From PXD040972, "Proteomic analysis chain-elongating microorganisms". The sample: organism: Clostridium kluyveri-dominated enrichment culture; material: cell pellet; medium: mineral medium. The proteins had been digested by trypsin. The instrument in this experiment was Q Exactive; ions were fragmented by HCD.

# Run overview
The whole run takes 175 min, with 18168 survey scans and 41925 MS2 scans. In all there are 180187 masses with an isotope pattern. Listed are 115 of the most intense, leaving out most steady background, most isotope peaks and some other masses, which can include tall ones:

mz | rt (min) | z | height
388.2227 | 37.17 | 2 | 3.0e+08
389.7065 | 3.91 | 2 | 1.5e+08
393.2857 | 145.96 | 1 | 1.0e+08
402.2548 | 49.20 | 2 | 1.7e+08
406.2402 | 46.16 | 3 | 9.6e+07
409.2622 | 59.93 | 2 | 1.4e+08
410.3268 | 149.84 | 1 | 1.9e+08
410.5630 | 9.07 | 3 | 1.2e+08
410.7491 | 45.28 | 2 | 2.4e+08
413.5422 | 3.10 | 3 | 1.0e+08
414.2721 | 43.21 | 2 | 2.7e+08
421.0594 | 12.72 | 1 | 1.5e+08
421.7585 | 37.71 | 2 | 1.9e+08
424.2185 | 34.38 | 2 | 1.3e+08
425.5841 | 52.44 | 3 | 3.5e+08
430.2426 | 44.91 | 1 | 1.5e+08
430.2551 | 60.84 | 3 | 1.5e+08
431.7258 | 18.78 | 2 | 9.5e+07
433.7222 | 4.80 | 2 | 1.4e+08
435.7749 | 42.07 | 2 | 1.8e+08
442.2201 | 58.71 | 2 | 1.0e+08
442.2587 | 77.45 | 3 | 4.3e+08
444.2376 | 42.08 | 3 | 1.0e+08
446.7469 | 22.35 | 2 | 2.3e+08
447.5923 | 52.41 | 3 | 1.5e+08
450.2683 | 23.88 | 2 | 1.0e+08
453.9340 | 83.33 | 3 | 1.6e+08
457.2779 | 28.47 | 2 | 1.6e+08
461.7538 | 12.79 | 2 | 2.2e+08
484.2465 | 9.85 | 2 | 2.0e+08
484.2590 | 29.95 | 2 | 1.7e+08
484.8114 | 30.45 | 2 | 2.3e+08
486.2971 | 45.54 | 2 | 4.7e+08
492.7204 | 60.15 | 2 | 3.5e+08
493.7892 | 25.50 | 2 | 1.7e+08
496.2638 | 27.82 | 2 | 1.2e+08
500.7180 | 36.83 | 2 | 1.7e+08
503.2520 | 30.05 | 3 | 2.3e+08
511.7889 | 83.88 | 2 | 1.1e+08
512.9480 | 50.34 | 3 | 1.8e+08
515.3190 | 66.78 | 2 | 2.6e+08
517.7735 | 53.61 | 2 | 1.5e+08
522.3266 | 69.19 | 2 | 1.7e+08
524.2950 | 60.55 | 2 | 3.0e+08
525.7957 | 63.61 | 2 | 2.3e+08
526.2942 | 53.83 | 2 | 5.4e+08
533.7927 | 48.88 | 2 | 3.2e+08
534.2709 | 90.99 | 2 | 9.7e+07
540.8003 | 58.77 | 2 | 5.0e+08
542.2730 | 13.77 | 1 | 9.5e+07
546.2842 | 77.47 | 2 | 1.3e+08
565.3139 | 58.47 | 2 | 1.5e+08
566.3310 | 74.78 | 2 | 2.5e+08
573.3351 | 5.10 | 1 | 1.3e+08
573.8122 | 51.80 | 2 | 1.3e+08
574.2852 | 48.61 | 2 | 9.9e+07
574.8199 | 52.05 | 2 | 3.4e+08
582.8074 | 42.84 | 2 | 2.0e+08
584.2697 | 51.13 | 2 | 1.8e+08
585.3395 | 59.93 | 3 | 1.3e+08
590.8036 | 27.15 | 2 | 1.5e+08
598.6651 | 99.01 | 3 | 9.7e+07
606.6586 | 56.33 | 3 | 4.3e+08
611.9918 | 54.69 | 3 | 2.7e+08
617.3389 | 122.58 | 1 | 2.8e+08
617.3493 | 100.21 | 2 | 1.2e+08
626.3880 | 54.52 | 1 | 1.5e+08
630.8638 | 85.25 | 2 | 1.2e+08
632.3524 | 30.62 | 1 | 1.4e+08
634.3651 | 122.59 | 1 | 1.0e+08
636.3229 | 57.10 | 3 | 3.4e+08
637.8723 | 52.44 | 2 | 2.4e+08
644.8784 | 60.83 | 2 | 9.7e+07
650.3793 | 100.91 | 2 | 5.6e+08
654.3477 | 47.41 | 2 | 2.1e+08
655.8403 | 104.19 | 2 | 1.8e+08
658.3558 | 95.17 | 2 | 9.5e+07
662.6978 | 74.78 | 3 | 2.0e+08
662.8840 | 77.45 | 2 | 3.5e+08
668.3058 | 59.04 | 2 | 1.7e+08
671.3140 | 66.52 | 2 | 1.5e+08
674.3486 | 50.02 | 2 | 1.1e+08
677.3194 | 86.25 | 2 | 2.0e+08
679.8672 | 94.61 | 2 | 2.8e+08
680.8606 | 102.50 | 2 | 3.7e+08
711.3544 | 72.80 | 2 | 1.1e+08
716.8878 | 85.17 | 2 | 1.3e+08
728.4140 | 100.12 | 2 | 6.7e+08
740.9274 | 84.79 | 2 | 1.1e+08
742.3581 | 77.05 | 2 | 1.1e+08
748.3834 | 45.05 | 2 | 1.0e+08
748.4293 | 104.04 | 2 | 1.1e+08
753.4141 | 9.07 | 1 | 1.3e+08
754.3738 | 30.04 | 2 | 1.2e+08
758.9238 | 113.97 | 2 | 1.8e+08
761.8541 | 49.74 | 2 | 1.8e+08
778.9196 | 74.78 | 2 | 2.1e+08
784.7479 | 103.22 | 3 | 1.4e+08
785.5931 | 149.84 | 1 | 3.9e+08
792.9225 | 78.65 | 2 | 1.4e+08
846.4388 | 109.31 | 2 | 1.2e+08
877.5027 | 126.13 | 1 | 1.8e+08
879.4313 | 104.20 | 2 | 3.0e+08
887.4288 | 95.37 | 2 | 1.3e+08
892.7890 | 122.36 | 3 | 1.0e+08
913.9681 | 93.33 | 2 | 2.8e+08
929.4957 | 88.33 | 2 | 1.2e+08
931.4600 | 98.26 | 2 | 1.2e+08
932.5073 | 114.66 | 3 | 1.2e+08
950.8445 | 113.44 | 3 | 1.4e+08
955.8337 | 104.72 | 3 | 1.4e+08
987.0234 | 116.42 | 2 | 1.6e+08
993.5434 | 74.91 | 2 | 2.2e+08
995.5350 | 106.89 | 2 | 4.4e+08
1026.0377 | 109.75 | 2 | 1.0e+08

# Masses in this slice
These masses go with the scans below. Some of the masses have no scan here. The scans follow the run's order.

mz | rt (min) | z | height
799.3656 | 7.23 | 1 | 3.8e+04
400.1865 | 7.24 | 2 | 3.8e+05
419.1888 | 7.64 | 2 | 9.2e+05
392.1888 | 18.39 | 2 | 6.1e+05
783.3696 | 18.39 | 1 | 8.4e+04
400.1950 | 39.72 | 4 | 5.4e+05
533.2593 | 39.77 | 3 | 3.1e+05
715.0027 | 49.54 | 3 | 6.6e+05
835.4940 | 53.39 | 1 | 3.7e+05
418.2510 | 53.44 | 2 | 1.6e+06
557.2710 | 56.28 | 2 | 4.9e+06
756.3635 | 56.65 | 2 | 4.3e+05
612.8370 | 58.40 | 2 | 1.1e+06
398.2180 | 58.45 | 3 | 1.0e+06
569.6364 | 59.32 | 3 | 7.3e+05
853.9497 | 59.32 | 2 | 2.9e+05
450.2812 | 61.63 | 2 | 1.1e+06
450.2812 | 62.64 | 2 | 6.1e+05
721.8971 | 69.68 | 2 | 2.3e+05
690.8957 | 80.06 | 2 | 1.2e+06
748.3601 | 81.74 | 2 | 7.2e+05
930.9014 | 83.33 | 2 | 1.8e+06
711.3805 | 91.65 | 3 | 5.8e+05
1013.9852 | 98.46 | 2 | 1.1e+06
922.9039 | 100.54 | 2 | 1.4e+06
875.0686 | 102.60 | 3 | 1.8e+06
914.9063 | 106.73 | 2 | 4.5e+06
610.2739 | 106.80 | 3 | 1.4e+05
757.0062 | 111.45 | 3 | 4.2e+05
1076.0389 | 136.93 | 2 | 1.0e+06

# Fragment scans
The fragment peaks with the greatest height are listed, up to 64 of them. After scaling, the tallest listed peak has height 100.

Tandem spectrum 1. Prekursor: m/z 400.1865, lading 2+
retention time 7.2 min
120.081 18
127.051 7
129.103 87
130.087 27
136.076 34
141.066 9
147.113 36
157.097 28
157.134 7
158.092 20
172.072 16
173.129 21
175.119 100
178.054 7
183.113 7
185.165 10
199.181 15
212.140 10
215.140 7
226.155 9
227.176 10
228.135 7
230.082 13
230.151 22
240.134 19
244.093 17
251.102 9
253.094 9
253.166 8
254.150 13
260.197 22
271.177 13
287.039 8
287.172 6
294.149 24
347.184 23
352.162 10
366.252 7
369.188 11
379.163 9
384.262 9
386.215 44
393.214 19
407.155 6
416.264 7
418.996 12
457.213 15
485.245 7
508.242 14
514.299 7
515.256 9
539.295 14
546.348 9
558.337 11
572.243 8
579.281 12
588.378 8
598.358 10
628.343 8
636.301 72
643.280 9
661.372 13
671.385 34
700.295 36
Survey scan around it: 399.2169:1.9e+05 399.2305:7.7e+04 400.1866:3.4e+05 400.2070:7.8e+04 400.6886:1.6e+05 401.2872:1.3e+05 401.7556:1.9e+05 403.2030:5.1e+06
Plausible peptides:
1. VGADYM(+15.99)K | 99%
Peaks accounted for:
147.113: y_1+
294.149: y_2+
457.213: y_3+
572.243: y_4+
643.280: y_5+
700.295: y_6+
157.097: b_2+
228.135: b_3+
130.087: y_1-NH3+
230.151: y_2-CH4SO+
393.214: y_3-CH4SO+
508.242: y_4-CH4SO+
579.281: y_5-CH4SO+
636.301: y_6-CH4SO+
129.103: a_2+
244.093: internal GAD
407.155: internal GADY
136.076: Y immonium

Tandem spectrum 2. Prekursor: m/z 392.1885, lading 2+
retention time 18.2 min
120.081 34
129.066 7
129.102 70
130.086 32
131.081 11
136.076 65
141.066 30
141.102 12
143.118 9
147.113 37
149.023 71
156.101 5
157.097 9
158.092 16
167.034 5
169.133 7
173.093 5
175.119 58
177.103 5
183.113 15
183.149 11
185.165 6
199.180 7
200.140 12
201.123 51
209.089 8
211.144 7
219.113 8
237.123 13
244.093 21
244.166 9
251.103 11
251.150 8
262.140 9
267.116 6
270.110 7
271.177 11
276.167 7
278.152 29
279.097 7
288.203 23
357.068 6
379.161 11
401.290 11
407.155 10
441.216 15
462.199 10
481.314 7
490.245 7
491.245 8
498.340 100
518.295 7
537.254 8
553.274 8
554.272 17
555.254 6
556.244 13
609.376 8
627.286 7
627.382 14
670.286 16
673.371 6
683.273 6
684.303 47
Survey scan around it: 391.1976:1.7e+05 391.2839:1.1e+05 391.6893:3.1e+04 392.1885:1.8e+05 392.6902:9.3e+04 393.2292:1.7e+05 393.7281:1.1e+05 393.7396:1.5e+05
Compared with scan 1, this peptide measures about 16.00 Da lighter. The peaks in common include scan 1's b_2+ and y_1+. Shifted by that mass: scan 1's y_2+ to 278.152, y_3+ to 441.216, y_4+ to 556.244, y_5+ to 627.286, y_6+ to 684.303.
Plausible peptides:
1. VGADYMK | 99%
Peaks accounted for:
147.113: y_1+
278.152: y_2+
441.216: y_3+
556.244: y_4+
627.286: y_5+
684.303: y_6+
157.097: b_2+
130.086: y_1-NH3+
270.110: y_4-NH3++
129.102: a_2+
200.140: a_3+
244.093: internal GAD
407.155: internal GADY
136.076: Y immonium

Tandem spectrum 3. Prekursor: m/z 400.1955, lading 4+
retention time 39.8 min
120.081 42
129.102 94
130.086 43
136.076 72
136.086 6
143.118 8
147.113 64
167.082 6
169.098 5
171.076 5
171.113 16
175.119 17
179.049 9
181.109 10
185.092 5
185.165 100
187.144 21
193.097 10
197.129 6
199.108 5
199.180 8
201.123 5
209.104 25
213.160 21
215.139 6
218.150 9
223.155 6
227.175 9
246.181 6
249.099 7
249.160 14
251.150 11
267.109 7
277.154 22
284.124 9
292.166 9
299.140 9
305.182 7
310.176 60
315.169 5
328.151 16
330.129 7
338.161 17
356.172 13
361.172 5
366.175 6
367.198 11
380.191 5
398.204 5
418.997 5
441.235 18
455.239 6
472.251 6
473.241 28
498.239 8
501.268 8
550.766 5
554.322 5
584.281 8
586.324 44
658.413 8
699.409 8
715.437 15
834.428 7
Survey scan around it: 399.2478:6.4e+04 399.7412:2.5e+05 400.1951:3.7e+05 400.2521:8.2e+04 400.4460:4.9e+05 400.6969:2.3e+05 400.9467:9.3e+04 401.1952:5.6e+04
Plausible peptides:
1. HAFVEHLHEMGYK | 99%
Peaks accounted for:
147.113: y_1+
310.176: y_2+
367.198: y_3+
498.239: y_4+
209.104: b_2+
356.172: b_3+
455.239: b_4+
584.281: b_5+
361.172: b_6++
834.428: b_7+
550.766: b_9++
129.102: y_1-H2O+
130.086: y_1-NH3+
292.166: y_2-H2O+
338.161: b_3-H2O+
181.109: a_2+
366.175: internal VEH
380.191: internal EHL
120.081: F immonium
136.076: Y immonium

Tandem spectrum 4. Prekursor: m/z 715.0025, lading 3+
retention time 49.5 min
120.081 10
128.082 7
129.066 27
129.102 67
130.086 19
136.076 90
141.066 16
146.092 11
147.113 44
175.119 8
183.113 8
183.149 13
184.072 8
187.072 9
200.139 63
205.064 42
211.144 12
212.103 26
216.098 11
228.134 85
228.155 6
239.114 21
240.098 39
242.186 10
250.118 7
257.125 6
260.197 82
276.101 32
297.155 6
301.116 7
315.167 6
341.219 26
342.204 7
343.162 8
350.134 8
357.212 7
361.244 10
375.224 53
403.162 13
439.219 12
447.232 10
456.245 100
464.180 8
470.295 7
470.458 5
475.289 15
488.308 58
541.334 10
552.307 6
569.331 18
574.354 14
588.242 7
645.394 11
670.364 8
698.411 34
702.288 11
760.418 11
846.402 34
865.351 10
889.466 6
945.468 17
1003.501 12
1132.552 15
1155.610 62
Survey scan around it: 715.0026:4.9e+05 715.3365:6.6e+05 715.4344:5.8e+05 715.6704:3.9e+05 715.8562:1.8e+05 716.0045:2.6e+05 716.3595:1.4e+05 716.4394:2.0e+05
Plausible peptides:
1. QQYGENYKENEDAVNTIK | 99%
Peaks accounted for:
147.113: y_1+
260.197: y_2+
361.244: y_3+
475.289: y_4+
574.354: y_5+
645.394: y_6+
760.418: y_7+
889.466: y_8+
1003.501: y_9+
1132.552: y_10+
257.125: b_2+
129.102: y_1-H2O+
130.086: y_1-NH3+
242.186: y_2-H2O+
239.114: b_2-H2O+
240.098: b_2-NH3+
403.162: b_3-NH3+
588.242: b_5-H2O+
702.288: b_6-H2O+
865.351: b_7-H2O+
297.155: internal VNT-H2O
301.116: internal GEN
315.167: internal VNT
350.134: internal YGE
464.180: internal YGEN
136.076: Y immonium

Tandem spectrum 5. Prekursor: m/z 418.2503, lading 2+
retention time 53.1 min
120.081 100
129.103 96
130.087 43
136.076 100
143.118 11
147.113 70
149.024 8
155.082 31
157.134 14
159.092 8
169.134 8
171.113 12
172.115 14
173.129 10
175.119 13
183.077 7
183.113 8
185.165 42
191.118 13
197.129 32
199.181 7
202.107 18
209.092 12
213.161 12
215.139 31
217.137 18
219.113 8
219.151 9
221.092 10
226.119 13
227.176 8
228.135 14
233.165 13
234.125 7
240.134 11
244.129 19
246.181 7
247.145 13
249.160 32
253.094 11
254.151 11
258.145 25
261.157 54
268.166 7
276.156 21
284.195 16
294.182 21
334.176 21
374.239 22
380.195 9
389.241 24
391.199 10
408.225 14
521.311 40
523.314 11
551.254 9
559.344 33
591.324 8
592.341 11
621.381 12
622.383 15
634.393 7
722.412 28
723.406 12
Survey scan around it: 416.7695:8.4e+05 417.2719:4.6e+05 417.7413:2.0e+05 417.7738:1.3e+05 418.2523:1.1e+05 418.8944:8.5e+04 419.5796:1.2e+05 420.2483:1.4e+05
Plausible peptides:
1. IYGLLEK | 98%
Peaks accounted for:
147.113: y_1+
276.156: y_2+
389.241: y_3+
559.344: y_5+
722.412: y_6+
334.176: b_3+
129.103: y_1-H2O+
130.087: y_1-NH3+
258.145: y_2-H2O+
249.160: a_2+
284.195: internal GLL
136.076: Y immonium

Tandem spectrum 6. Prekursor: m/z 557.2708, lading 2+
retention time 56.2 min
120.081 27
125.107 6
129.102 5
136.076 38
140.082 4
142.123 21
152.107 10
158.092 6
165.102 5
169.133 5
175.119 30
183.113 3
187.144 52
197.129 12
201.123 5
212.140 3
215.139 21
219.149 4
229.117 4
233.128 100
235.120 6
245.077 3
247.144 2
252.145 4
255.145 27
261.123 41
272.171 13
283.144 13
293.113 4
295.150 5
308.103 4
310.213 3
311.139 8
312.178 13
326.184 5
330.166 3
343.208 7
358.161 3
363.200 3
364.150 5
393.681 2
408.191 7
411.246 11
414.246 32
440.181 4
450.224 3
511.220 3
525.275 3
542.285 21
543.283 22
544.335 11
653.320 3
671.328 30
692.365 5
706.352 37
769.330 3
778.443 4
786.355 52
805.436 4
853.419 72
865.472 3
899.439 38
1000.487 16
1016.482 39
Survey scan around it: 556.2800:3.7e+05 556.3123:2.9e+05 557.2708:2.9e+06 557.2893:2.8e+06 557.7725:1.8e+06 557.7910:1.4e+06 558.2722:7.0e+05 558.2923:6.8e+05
Plausible peptides:
1. PYFYEAAPR | 99%
Peaks accounted for:
175.119: y_1+
272.171: y_2+
343.208: y_3+
414.246: y_4+
543.283: y_5+
706.352: y_6+
853.419: y_7+
1016.482: y_8+
261.123: b_2+
408.191: b_3+
158.092: y_1-NH3+
255.145: y_2-NH3+
326.184: y_3-NH3+
525.275: y_5-H2O+
233.128: a_2+
283.144: internal YF-CO
293.113: internal YE
311.139: internal YF
364.150: internal YEA
440.181: internal FYE
511.220: internal FYEA
120.081: F immonium
136.076: Y immonium

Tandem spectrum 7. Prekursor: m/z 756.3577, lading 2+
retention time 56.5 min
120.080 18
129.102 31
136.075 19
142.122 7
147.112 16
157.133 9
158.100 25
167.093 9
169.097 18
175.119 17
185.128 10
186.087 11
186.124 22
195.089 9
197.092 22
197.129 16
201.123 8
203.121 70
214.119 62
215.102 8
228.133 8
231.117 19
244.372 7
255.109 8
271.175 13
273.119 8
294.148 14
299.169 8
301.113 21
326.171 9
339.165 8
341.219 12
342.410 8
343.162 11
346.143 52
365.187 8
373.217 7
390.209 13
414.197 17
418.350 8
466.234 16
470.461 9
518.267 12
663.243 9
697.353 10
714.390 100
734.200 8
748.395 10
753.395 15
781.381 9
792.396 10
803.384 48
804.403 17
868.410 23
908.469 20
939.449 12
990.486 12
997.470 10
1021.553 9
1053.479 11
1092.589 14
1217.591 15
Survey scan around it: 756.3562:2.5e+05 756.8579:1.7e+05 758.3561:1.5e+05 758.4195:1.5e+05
Plausible peptides:
1. MVDLNASSVETAM(+15.99)K | 99%
Peaks accounted for:
147.112: y_1+
294.148: y_2+
365.187: y_3+
466.234: y_4+
781.381: y_7+
868.410: y_8+
939.449: y_9+
1053.479: y_10+
231.117: b_2+
346.143: b_3+
129.102: y_1-H2O+
203.121: a_2+
255.109: internal NAS-H2O
273.119: internal NAS
299.169: internal LNA
343.162: internal DLN
414.197: internal DLNA

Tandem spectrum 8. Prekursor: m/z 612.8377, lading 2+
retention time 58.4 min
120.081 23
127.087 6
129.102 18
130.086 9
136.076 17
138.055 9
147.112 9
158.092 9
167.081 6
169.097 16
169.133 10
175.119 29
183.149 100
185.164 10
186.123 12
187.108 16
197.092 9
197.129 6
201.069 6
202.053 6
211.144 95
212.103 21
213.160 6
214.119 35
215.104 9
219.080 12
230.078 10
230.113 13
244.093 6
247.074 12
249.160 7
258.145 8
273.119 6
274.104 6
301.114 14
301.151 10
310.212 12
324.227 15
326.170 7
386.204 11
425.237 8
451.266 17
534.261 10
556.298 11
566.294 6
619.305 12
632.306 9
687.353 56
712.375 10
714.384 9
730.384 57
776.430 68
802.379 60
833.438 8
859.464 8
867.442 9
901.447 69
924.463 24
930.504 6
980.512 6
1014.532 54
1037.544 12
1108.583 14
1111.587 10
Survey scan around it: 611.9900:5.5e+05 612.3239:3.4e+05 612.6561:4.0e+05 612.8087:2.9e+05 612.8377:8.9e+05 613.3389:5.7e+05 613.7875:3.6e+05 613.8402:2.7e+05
Plausible peptides:
1. LPLVDGNNNLR | 99%
Peaks accounted for:
175.119: y_1+
687.353: y_6+
802.379: y_7+
901.447: y_8+
1014.532: y_9+
1111.587: y_10+
556.298: y_10++
211.144: b_2+
324.227: b_3+
158.092: y_1-NH3+
183.149: a_2+
185.164: internal LV-CO
187.108: internal VD-CO
213.160: internal LV
215.104: internal VD
310.212: internal PLV
425.237: internal PLVD

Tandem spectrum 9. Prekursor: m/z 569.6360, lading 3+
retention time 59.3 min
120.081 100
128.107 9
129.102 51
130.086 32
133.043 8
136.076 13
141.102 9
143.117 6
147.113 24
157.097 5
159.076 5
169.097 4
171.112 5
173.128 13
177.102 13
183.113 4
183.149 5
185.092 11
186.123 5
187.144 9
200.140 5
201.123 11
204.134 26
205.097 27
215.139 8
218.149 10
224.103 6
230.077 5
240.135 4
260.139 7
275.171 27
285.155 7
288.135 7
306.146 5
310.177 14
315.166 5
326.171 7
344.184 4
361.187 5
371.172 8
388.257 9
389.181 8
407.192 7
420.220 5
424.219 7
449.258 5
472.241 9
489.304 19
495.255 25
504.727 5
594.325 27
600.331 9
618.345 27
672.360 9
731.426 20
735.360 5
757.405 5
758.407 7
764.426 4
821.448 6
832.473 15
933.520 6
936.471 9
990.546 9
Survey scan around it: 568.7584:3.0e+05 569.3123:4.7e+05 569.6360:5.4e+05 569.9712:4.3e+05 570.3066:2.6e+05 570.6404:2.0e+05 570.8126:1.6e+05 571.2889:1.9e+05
Plausible peptides:
1. VTVKEDVN(+0.98)GGLVANYK | 98%
Peaks accounted for:
147.113: y_1+
310.177: y_2+
424.219: y_3+
495.255: y_4+
594.325: y_5+
764.426: y_7+
821.448: y_8+
936.471: y_9+
201.123: b_2+
672.360: b_6+
472.241: b_9++
129.102: y_1-H2O+
130.086: y_1-NH3+
407.192: y_3-NH3+
183.113: b_2-H2O+
173.128: a_2+
230.077: internal N(+0.98)GG
285.155: internal VAN
136.076: Y immonium

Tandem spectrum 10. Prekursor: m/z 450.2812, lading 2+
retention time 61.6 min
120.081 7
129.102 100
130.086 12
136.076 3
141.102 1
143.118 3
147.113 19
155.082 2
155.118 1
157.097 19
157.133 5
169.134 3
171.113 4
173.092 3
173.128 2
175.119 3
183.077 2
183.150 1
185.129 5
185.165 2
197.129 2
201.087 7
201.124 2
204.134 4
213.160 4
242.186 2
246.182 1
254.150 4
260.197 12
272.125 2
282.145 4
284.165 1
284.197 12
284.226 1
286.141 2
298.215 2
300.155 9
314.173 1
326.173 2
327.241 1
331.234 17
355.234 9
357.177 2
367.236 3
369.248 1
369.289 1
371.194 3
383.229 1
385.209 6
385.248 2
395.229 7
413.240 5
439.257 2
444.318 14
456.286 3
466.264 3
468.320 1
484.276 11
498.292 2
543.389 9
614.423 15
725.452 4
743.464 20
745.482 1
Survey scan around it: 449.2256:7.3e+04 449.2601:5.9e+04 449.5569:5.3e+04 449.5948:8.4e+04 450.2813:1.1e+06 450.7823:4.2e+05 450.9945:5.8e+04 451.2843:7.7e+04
Plausible peptides:
1. GVEAVLAIK | 99%
Peaks accounted for:
147.113: y_1+
260.197: y_2+
331.234: y_3+
444.318: y_4+
543.389: y_5+
614.423: y_6+
743.464: y_7+
157.097: b_2+
286.141: b_3+
357.177: b_4+
130.086: y_1-NH3+
242.186: y_2-H2O+
725.452: y_7-H2O+
129.102: a_2+
143.118: internal AV-CO
157.133: internal LA-CO
171.113: internal AV
173.092: internal EA-CO
183.077: internal EA-H2O
185.129: internal LA
185.165: internal VL-CO
201.087: internal EA
213.160: internal VL
282.145: internal VEA-H2O
284.197: internal AVL
298.215: internal LAI
300.155: internal VEA
355.234: internal AVLA
413.240: internal EAVL

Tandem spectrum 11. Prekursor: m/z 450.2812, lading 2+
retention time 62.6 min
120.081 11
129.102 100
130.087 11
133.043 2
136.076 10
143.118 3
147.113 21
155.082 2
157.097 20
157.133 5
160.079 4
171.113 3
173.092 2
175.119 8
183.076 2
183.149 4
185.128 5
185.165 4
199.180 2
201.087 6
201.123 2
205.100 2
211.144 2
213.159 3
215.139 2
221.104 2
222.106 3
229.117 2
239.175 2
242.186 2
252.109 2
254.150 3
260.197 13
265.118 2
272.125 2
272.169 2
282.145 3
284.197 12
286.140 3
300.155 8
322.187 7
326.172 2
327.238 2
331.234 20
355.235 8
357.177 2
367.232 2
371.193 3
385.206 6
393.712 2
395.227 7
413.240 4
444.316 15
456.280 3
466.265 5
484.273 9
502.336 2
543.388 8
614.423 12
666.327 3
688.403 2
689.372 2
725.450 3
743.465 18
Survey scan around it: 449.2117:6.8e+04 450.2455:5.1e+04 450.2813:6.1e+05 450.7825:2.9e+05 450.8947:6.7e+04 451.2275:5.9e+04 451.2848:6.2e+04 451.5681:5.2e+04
The same precursor as scan 10. Shared peaks include that scan's b_4+, y_1+, y_2+, y_3+, y_4+, y_5+, y_6+ and y_7+.
Plausible peptides:
1. GVEAVLAIK | 99%
Peaks accounted for:
147.113: y_1+
260.197: y_2+
331.234: y_3+
444.316: y_4+
543.388: y_5+
614.423: y_6+
743.465: y_7+
157.097: b_2+
286.140: b_3+
357.177: b_4+
130.087: y_1-NH3+
242.186: y_2-H2O+
725.450: y_7-H2O+
129.102: a_2+
143.118: internal AV-CO
157.133: internal LA-CO
171.113: internal AV
173.092: internal EA-CO
183.076: internal EA-H2O
185.128: internal LA
185.165: internal VL-CO
201.087: internal EA
201.123: internal VE-CO
213.159: internal VL
229.117: internal VE
282.145: internal VEA-H2O
284.197: internal AVL
300.155: internal VEA
355.235: internal AVLA
413.240: internal EAVL

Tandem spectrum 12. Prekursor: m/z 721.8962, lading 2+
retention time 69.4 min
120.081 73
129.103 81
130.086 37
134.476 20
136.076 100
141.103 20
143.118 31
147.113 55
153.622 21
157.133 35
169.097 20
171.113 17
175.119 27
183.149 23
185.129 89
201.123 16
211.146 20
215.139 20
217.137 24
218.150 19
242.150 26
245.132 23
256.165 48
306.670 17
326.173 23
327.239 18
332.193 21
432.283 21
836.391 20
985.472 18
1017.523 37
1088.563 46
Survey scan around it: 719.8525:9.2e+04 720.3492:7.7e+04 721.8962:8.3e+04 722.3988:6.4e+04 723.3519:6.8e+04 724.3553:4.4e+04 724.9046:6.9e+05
Plausible peptides:
1. IAAVASQIEDINAK | 99%
Peaks accounted for:
147.113: y_1+
218.150: y_2+
332.193: y_3+
1017.523: y_9+
1088.563: y_10+
185.129: b_2+
256.165: b_3+
129.103: y_1-H2O+
130.086: y_1-NH3+
201.123: y_2-NH3+
157.133: a_2+
242.150: internal AAV

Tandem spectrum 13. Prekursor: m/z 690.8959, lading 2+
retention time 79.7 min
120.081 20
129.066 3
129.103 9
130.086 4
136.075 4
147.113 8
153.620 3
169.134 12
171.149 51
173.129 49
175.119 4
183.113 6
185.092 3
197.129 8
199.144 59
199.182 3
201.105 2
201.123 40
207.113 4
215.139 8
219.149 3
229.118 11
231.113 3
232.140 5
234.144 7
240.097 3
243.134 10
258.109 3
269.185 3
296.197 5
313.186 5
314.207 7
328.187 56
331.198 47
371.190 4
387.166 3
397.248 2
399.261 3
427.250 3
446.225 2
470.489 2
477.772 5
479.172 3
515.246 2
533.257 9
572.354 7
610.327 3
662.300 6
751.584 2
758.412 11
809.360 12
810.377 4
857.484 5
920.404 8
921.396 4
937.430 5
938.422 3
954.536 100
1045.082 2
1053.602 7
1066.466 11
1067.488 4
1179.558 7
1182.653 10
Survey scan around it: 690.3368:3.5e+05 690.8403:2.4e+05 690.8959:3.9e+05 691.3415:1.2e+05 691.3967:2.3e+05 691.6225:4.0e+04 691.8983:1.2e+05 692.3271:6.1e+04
Plausible peptides:
1. VVEVPVGENIIGR | 99%
Peaks accounted for:
175.119: y_1+
232.140: y_2+
572.354: y_5+
758.412: y_7+
857.484: y_8+
954.536: y_9+
477.772: y_9++
1053.602: y_10+
1182.653: y_11+
199.144: b_2+
328.187: b_3+
427.250: b_4+
171.149: a_2+
399.261: a_4+
169.134: internal VP-CO
197.129: internal VP
201.123: internal VE-CO
229.118: internal VE
296.197: internal VPV

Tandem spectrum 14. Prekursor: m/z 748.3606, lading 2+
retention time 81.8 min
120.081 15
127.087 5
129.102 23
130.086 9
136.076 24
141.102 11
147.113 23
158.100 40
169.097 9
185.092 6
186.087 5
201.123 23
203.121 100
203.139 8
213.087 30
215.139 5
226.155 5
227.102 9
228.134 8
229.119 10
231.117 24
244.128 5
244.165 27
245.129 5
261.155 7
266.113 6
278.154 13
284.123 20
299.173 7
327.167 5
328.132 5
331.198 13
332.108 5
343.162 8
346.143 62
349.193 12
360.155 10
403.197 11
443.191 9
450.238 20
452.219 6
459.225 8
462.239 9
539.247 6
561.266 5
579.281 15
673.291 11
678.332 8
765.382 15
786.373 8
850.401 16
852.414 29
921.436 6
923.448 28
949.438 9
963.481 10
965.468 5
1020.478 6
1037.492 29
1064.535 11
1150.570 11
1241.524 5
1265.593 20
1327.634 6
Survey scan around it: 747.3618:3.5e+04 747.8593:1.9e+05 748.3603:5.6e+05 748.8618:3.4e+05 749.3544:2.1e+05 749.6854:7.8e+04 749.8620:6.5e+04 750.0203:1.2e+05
Against scan 7, this peptide measures about 15.99 Da lighter. The peaks in common include that scan's b_2+, b_3+ and y_1+. Shifted by that mass: scan 7's y_2+ to 278.154, y_3+ to 349.193, y_4+ to 450.238, y_7+ to 765.382, y_8+ to 852.414.
Plausible peptides:
1. MVDLNASSVETAMK | 99%
Peaks accounted for:
147.113: y_1+
278.154: y_2+
349.193: y_3+
450.238: y_4+
579.281: y_5+
765.382: y_7+
852.414: y_8+
923.448: y_9+
1037.492: y_10+
1150.570: y_11+
1265.593: y_12+
231.117: b_2+
346.143: b_3+
459.225: b_4+
129.102: y_1-H2O+
130.086: y_1-NH3+
561.266: y_5-H2O+
1020.478: y_10-NH3+
328.132: b_3-H2O+
203.121: a_2+
186.087: internal NA
201.123: internal DL-CO
228.134: internal LN
229.119: internal DL
299.173: internal LNA
343.162: internal DLN

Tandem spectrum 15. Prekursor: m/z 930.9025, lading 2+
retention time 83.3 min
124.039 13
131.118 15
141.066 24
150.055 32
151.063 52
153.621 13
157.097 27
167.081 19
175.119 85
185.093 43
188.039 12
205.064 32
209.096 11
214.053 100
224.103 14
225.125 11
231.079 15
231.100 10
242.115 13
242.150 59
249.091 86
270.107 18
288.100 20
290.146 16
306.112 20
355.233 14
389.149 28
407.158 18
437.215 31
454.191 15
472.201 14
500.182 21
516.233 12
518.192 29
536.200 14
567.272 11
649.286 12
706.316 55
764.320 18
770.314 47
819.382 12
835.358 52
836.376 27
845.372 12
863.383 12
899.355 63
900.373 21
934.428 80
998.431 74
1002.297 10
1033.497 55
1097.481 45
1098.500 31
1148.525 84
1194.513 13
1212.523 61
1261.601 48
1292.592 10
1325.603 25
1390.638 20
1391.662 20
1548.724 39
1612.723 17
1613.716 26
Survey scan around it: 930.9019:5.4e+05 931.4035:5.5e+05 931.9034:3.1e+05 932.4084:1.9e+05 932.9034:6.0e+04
Plausible peptides:
1. TM(+15.99)GTELDVVEGM(+15.99)EFDR | 99%
Peaks accounted for:
175.119: y_1+
290.146: y_2+
437.215: y_3+
770.314: y_6+
899.355: y_7+
998.431: y_8+
1097.481: y_9+
1212.523: y_10+
1325.603: y_11+
1612.723: y_14+
249.091: b_2+
306.112: b_3+
407.158: b_4+
536.200: b_5+
649.286: b_6+
764.320: b_7+
863.383: b_8+
1148.525: b_11+
706.316: y_6-CH4SO+
835.358: y_7-CH4SO+
934.428: y_8-CH4SO+
1033.497: y_9-CH4SO+
1194.513: y_10-H2O+
1261.601: y_11-CH4SO+
1548.724: y_14-CH4SO+
185.093: b_2-CH4SO+
231.079: b_2-H2O+
242.115: b_3-CH4SO+
288.100: b_3-H2O+
389.149: b_4-H2O+
472.201: b_5-CH4SO+
518.192: b_5-H2O+
845.372: b_8-H2O+
205.064: internal M(+15.99)G
231.100: internal TE
1613.716: y_14+ isotope

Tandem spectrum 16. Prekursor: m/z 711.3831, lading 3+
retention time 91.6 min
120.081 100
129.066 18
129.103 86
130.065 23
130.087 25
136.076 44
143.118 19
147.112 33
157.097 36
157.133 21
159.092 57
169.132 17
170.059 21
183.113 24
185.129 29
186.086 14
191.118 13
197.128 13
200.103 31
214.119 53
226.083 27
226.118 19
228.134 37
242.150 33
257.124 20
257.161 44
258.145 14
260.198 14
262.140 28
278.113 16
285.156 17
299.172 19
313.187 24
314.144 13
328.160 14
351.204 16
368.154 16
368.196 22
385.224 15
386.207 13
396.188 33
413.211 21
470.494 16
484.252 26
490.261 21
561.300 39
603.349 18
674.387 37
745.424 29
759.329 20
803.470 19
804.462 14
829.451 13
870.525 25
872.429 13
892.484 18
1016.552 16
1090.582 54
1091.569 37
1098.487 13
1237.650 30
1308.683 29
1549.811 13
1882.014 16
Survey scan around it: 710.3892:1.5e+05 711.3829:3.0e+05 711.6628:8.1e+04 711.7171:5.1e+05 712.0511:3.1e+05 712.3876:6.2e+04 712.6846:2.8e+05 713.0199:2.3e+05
Plausible peptides:
1. VGGAQAVGALAFGTESINKVDK | 99%
Peaks accounted for:
147.112: y_1+
262.140: y_2+
603.349: y_5+
803.470: y_7+
1090.582: y_10+
1237.650: y_11+
1308.683: y_12+
1549.811: y_15+
157.097: b_2+
214.119: b_3+
285.156: b_4+
413.211: b_5+
484.252: b_6+
130.087: y_1-NH3+
396.188: b_5-NH3+
129.103: a_2+
257.161: a_4+
186.086: internal GGA
228.134: internal AVG
242.150: internal GAL
257.124: internal GAQ
299.172: internal QAV
313.187: internal GALA
314.144: internal GGAQ
328.160: internal GAQA
120.081: F immonium

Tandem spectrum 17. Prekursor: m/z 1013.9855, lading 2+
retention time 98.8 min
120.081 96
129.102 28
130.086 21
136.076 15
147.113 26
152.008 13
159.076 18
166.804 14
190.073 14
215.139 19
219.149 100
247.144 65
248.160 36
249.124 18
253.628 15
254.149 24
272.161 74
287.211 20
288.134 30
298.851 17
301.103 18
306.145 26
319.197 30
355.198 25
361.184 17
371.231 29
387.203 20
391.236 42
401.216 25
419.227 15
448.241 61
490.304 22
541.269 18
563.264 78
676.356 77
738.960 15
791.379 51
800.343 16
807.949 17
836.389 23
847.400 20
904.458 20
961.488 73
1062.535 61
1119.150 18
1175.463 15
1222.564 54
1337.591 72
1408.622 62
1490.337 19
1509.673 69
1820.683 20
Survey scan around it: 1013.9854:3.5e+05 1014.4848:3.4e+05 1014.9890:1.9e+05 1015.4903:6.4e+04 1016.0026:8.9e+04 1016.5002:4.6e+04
Plausible peptides:
1. VFTGLTADC(+57.02)TGLDIDEATK | 99%
Peaks accounted for:
147.113: y_1+
248.160: y_2+
319.197: y_3+
448.241: y_4+
563.264: y_5+
676.356: y_6+
791.379: y_7+
904.458: y_8+
961.488: y_9+
1062.535: y_10+
1222.564: y_11+
1337.591: y_12+
1408.622: y_13+
1509.673: y_14+
247.144: b_2+
129.102: y_1-H2O+
130.086: y_1-NH3+
387.203: b_4-H2O+
219.149: a_2+
159.076: internal TG
215.139: internal LT
249.124: internal FT
254.149: internal TGL-H2O
272.161: internal TGL
288.134: internal FTG-H2O
306.145: internal FTG
419.227: internal FTGL
120.081: F immonium

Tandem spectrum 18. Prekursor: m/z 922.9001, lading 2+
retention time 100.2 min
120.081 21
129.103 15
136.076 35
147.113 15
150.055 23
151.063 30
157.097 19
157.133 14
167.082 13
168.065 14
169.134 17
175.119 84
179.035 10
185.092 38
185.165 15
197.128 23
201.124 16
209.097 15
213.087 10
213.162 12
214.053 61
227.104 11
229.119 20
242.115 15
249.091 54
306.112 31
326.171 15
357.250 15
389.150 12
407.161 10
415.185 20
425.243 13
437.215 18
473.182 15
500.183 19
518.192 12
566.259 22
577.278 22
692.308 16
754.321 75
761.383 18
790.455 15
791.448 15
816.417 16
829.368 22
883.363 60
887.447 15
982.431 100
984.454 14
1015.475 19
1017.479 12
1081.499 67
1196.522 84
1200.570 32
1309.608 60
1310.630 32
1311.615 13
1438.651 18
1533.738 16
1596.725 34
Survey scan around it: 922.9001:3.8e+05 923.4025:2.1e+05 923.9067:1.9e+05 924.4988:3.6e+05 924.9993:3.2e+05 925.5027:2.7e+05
Compared with scan 15, the neutral mass is about 16.00 Da lighter. Recurring here: that scan's b_2+, b_3+, b_4+, y_1+ and y_3+. Shifted by that mass: that scan's y_6+ to 754.321, y_7+ to 883.363, y_8+ to 982.431, y_9+ to 1081.499, y_10+ to 1196.522.
Plausible peptides:
1. TM(+15.99)GTELDVVEGMEFDR | 90%
Peaks accounted for:
175.119: y_1+
437.215: y_3+
566.259: y_4+
754.321: y_6+
883.363: y_7+
982.431: y_8+
1081.499: y_9+
1196.522: y_10+
1309.608: y_11+
1438.651: y_12+
1596.725: y_14+
249.091: b_2+
306.112: b_3+
407.161: b_4+
185.092: b_2-CH4SO+
242.115: b_3-CH4SO+
389.150: b_4-H2O+
518.192: b_5-H2O+
201.124: internal LD-CO
229.119: internal LD
120.081: F immonium

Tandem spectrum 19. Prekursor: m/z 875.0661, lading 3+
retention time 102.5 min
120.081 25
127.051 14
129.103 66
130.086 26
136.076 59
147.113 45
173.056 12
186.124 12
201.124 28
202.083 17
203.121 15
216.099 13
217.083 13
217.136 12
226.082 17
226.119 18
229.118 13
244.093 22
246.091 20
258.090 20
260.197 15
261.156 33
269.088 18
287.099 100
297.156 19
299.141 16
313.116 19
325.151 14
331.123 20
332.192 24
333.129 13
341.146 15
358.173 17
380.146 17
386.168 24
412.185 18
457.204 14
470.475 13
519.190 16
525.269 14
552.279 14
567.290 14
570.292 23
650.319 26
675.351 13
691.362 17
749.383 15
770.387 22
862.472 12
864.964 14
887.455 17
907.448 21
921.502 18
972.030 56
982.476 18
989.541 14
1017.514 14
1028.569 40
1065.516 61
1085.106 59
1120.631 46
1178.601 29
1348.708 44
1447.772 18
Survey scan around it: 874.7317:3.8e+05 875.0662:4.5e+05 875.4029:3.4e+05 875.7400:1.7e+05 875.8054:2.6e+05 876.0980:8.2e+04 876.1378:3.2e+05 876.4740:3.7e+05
Plausible peptides:
1. GSMDENSEYYVGLIGTHGFAYANK | 90%
Peaks accounted for:
147.113: y_1+
261.156: y_2+
332.192: y_3+
770.387: y_7+
907.448: y_8+
1065.516: y_10+
1178.601: y_11+
1348.708: y_13+
1447.772: y_14+
887.455: y_16++
129.103: y_1-H2O+
130.086: y_1-NH3+
127.051: b_2-H2O+
258.090: b_3-H2O+
313.116: internal ENS-H2O
331.123: internal ENS
380.146: internal SEY
120.081: F immonium
136.076: Y immonium

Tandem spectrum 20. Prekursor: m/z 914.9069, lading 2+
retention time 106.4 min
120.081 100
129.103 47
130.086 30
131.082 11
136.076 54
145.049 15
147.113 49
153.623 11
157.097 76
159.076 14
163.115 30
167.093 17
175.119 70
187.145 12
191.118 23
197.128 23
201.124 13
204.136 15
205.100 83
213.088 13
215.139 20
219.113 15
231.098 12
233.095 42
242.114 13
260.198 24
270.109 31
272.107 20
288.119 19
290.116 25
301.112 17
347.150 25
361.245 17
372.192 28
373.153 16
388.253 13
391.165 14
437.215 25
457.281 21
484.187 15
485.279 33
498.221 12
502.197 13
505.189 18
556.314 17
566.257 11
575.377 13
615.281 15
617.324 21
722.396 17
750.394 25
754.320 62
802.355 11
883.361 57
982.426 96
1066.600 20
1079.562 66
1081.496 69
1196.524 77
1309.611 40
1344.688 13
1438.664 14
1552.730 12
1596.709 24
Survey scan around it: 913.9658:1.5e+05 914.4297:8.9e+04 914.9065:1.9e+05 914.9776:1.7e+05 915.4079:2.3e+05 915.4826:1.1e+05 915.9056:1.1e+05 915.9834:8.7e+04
Compared with scan 18, this peptide measures about 15.99 Da lighter. Shared peaks include scan 18's y_6+, y_7+, y_8+, y_9+, y_10+, y_11+, y_12+ and y_14+. Shifted by that mass: that scan's b_4+ to 391.165.
Plausible peptides:
1. TMGTELDVVEGMEFDR | 99%
Peaks accounted for:
175.119: y_1+
437.215: y_3+
566.257: y_4+
754.320: y_6+
883.361: y_7+
982.426: y_8+
1081.496: y_9+
1196.524: y_10+
1309.611: y_11+
1438.664: y_12+
1596.709: y_14+
233.095: b_2+
290.116: b_3+
391.165: b_4+
272.107: b_3-H2O+
373.153: b_4-H2O+
502.197: b_5-H2O+
615.281: b_6-H2O+
205.100: a_2+
131.082: internal GT-CO
159.076: internal GT
213.088: internal TE-H2O
231.098: internal TE
270.109: internal GTE-H2O
288.119: internal GTE
120.081: F immonium

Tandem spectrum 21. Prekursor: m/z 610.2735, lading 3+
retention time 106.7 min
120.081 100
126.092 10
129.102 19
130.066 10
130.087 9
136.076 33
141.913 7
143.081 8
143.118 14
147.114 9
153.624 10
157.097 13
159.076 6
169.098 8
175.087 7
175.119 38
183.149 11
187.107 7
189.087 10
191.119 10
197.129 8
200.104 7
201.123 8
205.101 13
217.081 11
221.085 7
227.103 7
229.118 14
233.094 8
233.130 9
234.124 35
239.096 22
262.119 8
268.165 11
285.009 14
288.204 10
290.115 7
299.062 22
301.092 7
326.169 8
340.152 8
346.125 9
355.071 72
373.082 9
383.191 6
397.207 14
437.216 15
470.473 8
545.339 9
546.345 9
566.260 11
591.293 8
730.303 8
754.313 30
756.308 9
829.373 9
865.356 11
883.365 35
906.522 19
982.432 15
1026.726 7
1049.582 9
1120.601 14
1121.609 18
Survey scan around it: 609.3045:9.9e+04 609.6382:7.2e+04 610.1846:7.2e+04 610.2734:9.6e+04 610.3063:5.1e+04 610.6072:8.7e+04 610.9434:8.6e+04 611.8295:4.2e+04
Same neutral mass as scan 20, in a different charge state and at about the same time. Recurring here: that scan's b_2+, b_3+, y_1+, y_3+, y_4+, y_6+, y_7+ and y_8+.
Plausible peptides:
1. TMGTELDVVEGMEFDR | 99%
Peaks accounted for:
175.119: y_1+
437.216: y_3+
566.260: y_4+
754.313: y_6+
883.365: y_7+
982.432: y_8+
233.094: b_2+
290.115: b_3+
340.152: y_5-H2O++
865.356: y_7-H2O+
730.303: b_7-H2O+
829.373: b_8-H2O+
205.101: a_2+
262.119: a_3+
120.081: F immonium

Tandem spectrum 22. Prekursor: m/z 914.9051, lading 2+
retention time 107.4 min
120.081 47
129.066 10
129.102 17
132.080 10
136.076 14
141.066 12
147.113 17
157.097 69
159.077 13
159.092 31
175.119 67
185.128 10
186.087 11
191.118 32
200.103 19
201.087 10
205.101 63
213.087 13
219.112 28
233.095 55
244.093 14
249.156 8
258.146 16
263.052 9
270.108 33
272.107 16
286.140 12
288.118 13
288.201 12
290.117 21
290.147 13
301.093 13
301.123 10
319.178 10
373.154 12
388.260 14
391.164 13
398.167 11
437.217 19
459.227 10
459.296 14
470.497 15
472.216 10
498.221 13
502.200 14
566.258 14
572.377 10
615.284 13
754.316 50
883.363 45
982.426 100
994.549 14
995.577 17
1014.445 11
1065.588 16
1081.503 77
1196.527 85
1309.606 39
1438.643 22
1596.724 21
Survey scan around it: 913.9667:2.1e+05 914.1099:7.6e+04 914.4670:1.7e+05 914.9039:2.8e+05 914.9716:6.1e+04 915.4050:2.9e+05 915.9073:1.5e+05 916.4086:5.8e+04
Same neutral mass as scan 21, in a different charge state. Recurring here: scan 21's b_2+, b_3+, y_1+, y_3+, y_4+, y_6+, y_7+ and y_8+.
Plausible peptides:
1. TMGTELDVVEGMEFDR | 99%
Peaks accounted for:
175.119: y_1+
290.147: y_2+
437.217: y_3+
566.258: y_4+
754.316: y_6+
883.363: y_7+
982.426: y_8+
1081.503: y_9+
1196.527: y_10+
1309.606: y_11+
1438.643: y_12+
1596.724: y_14+
233.095: b_2+
290.117: b_3+
391.164: b_4+
272.107: b_3-H2O+
373.154: b_4-H2O+
502.200: b_5-H2O+
615.284: b_6-H2O+
205.101: a_2+
141.066: internal GT-H2O
159.077: internal GT
270.108: internal GTE-H2O
286.140: internal VEG
288.118: internal GTE
120.081: F immonium

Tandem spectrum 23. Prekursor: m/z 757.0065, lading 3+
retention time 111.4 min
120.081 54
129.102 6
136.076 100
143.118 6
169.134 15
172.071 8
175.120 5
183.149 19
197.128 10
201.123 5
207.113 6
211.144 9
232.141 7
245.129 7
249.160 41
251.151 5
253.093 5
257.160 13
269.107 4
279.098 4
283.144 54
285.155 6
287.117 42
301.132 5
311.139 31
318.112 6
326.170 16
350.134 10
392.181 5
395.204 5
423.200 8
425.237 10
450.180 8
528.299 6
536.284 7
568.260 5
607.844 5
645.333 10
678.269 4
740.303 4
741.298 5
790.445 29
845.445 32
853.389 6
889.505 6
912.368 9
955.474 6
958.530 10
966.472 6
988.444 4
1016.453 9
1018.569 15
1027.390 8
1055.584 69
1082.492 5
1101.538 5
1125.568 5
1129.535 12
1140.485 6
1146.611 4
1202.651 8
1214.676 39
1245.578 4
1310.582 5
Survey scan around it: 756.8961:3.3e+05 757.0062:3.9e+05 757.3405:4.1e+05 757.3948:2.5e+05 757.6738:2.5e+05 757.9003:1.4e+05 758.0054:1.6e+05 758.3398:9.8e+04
Plausible peptides:
1. IYDAMLHDGLIDSFNNYHM | 99%
Peaks accounted for:
287.117: y_2+
450.180: y_3+
678.269: y_5+
912.368: y_7+
1027.390: y_8+
1140.485: y_9+
1310.582: y_11+
392.181: b_3+
1016.453: b_9+
1129.535: b_10+
853.389: b_15++
269.107: y_2-H2O+
249.160: a_2+
1101.538: a_10+
318.112: internal DAM
350.134: internal YDA
423.200: internal LHDG
120.081: F immonium
136.076: Y immonium

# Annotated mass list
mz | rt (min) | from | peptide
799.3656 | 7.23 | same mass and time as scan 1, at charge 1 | VGADYM(+15.99)K
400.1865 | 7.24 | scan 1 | VGADYM(+15.99)K
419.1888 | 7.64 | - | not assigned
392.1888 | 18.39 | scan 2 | VGADYMK
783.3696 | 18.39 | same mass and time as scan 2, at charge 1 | VGADYMK
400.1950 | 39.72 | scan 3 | HAFVEHLHEMGYK
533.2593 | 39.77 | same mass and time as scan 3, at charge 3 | HAFVEHLHEMGYK
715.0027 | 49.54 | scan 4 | QQYGENYKENEDAVNTIK
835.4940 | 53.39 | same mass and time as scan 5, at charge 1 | IYGLLEK
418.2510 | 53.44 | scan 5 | IYGLLEK
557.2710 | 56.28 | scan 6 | PYFYEAAPR
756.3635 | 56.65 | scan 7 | MVDLNASSVETAM(+15.99)K
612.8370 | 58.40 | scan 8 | LPLVDGNNNLR
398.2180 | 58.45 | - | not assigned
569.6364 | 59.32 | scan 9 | VTVKEDVN(+0.98)GGLVANYK
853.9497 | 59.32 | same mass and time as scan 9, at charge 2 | VTVKEDVN(+0.98)GGLVANYK
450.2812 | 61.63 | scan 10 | GVEAVLAIK
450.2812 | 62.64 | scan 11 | GVEAVLAIK
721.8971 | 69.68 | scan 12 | IAAVASQIEDINAK
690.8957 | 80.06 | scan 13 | VVEVPVGENIIGR
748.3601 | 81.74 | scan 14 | MVDLNASSVETAMK
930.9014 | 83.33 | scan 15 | TM(+15.99)GTELDVVEGM(+15.99)EFDR
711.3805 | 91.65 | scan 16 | VGGAQAVGALAFGTESINKVDK
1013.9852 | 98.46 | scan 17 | VFTGLTADC(+57.02)TGLDIDEATK
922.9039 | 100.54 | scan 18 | TM(+15.99)GTELDVVEGMEFDR
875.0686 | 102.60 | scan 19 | GSMDENSEYYVGLIGTHGFAYANK
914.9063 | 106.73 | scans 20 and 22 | TMGTELDVVEGMEFDR
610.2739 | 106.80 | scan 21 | TMGTELDVVEGMEFDR
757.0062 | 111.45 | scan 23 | IYDAMLHDGLIDSFNNYHM
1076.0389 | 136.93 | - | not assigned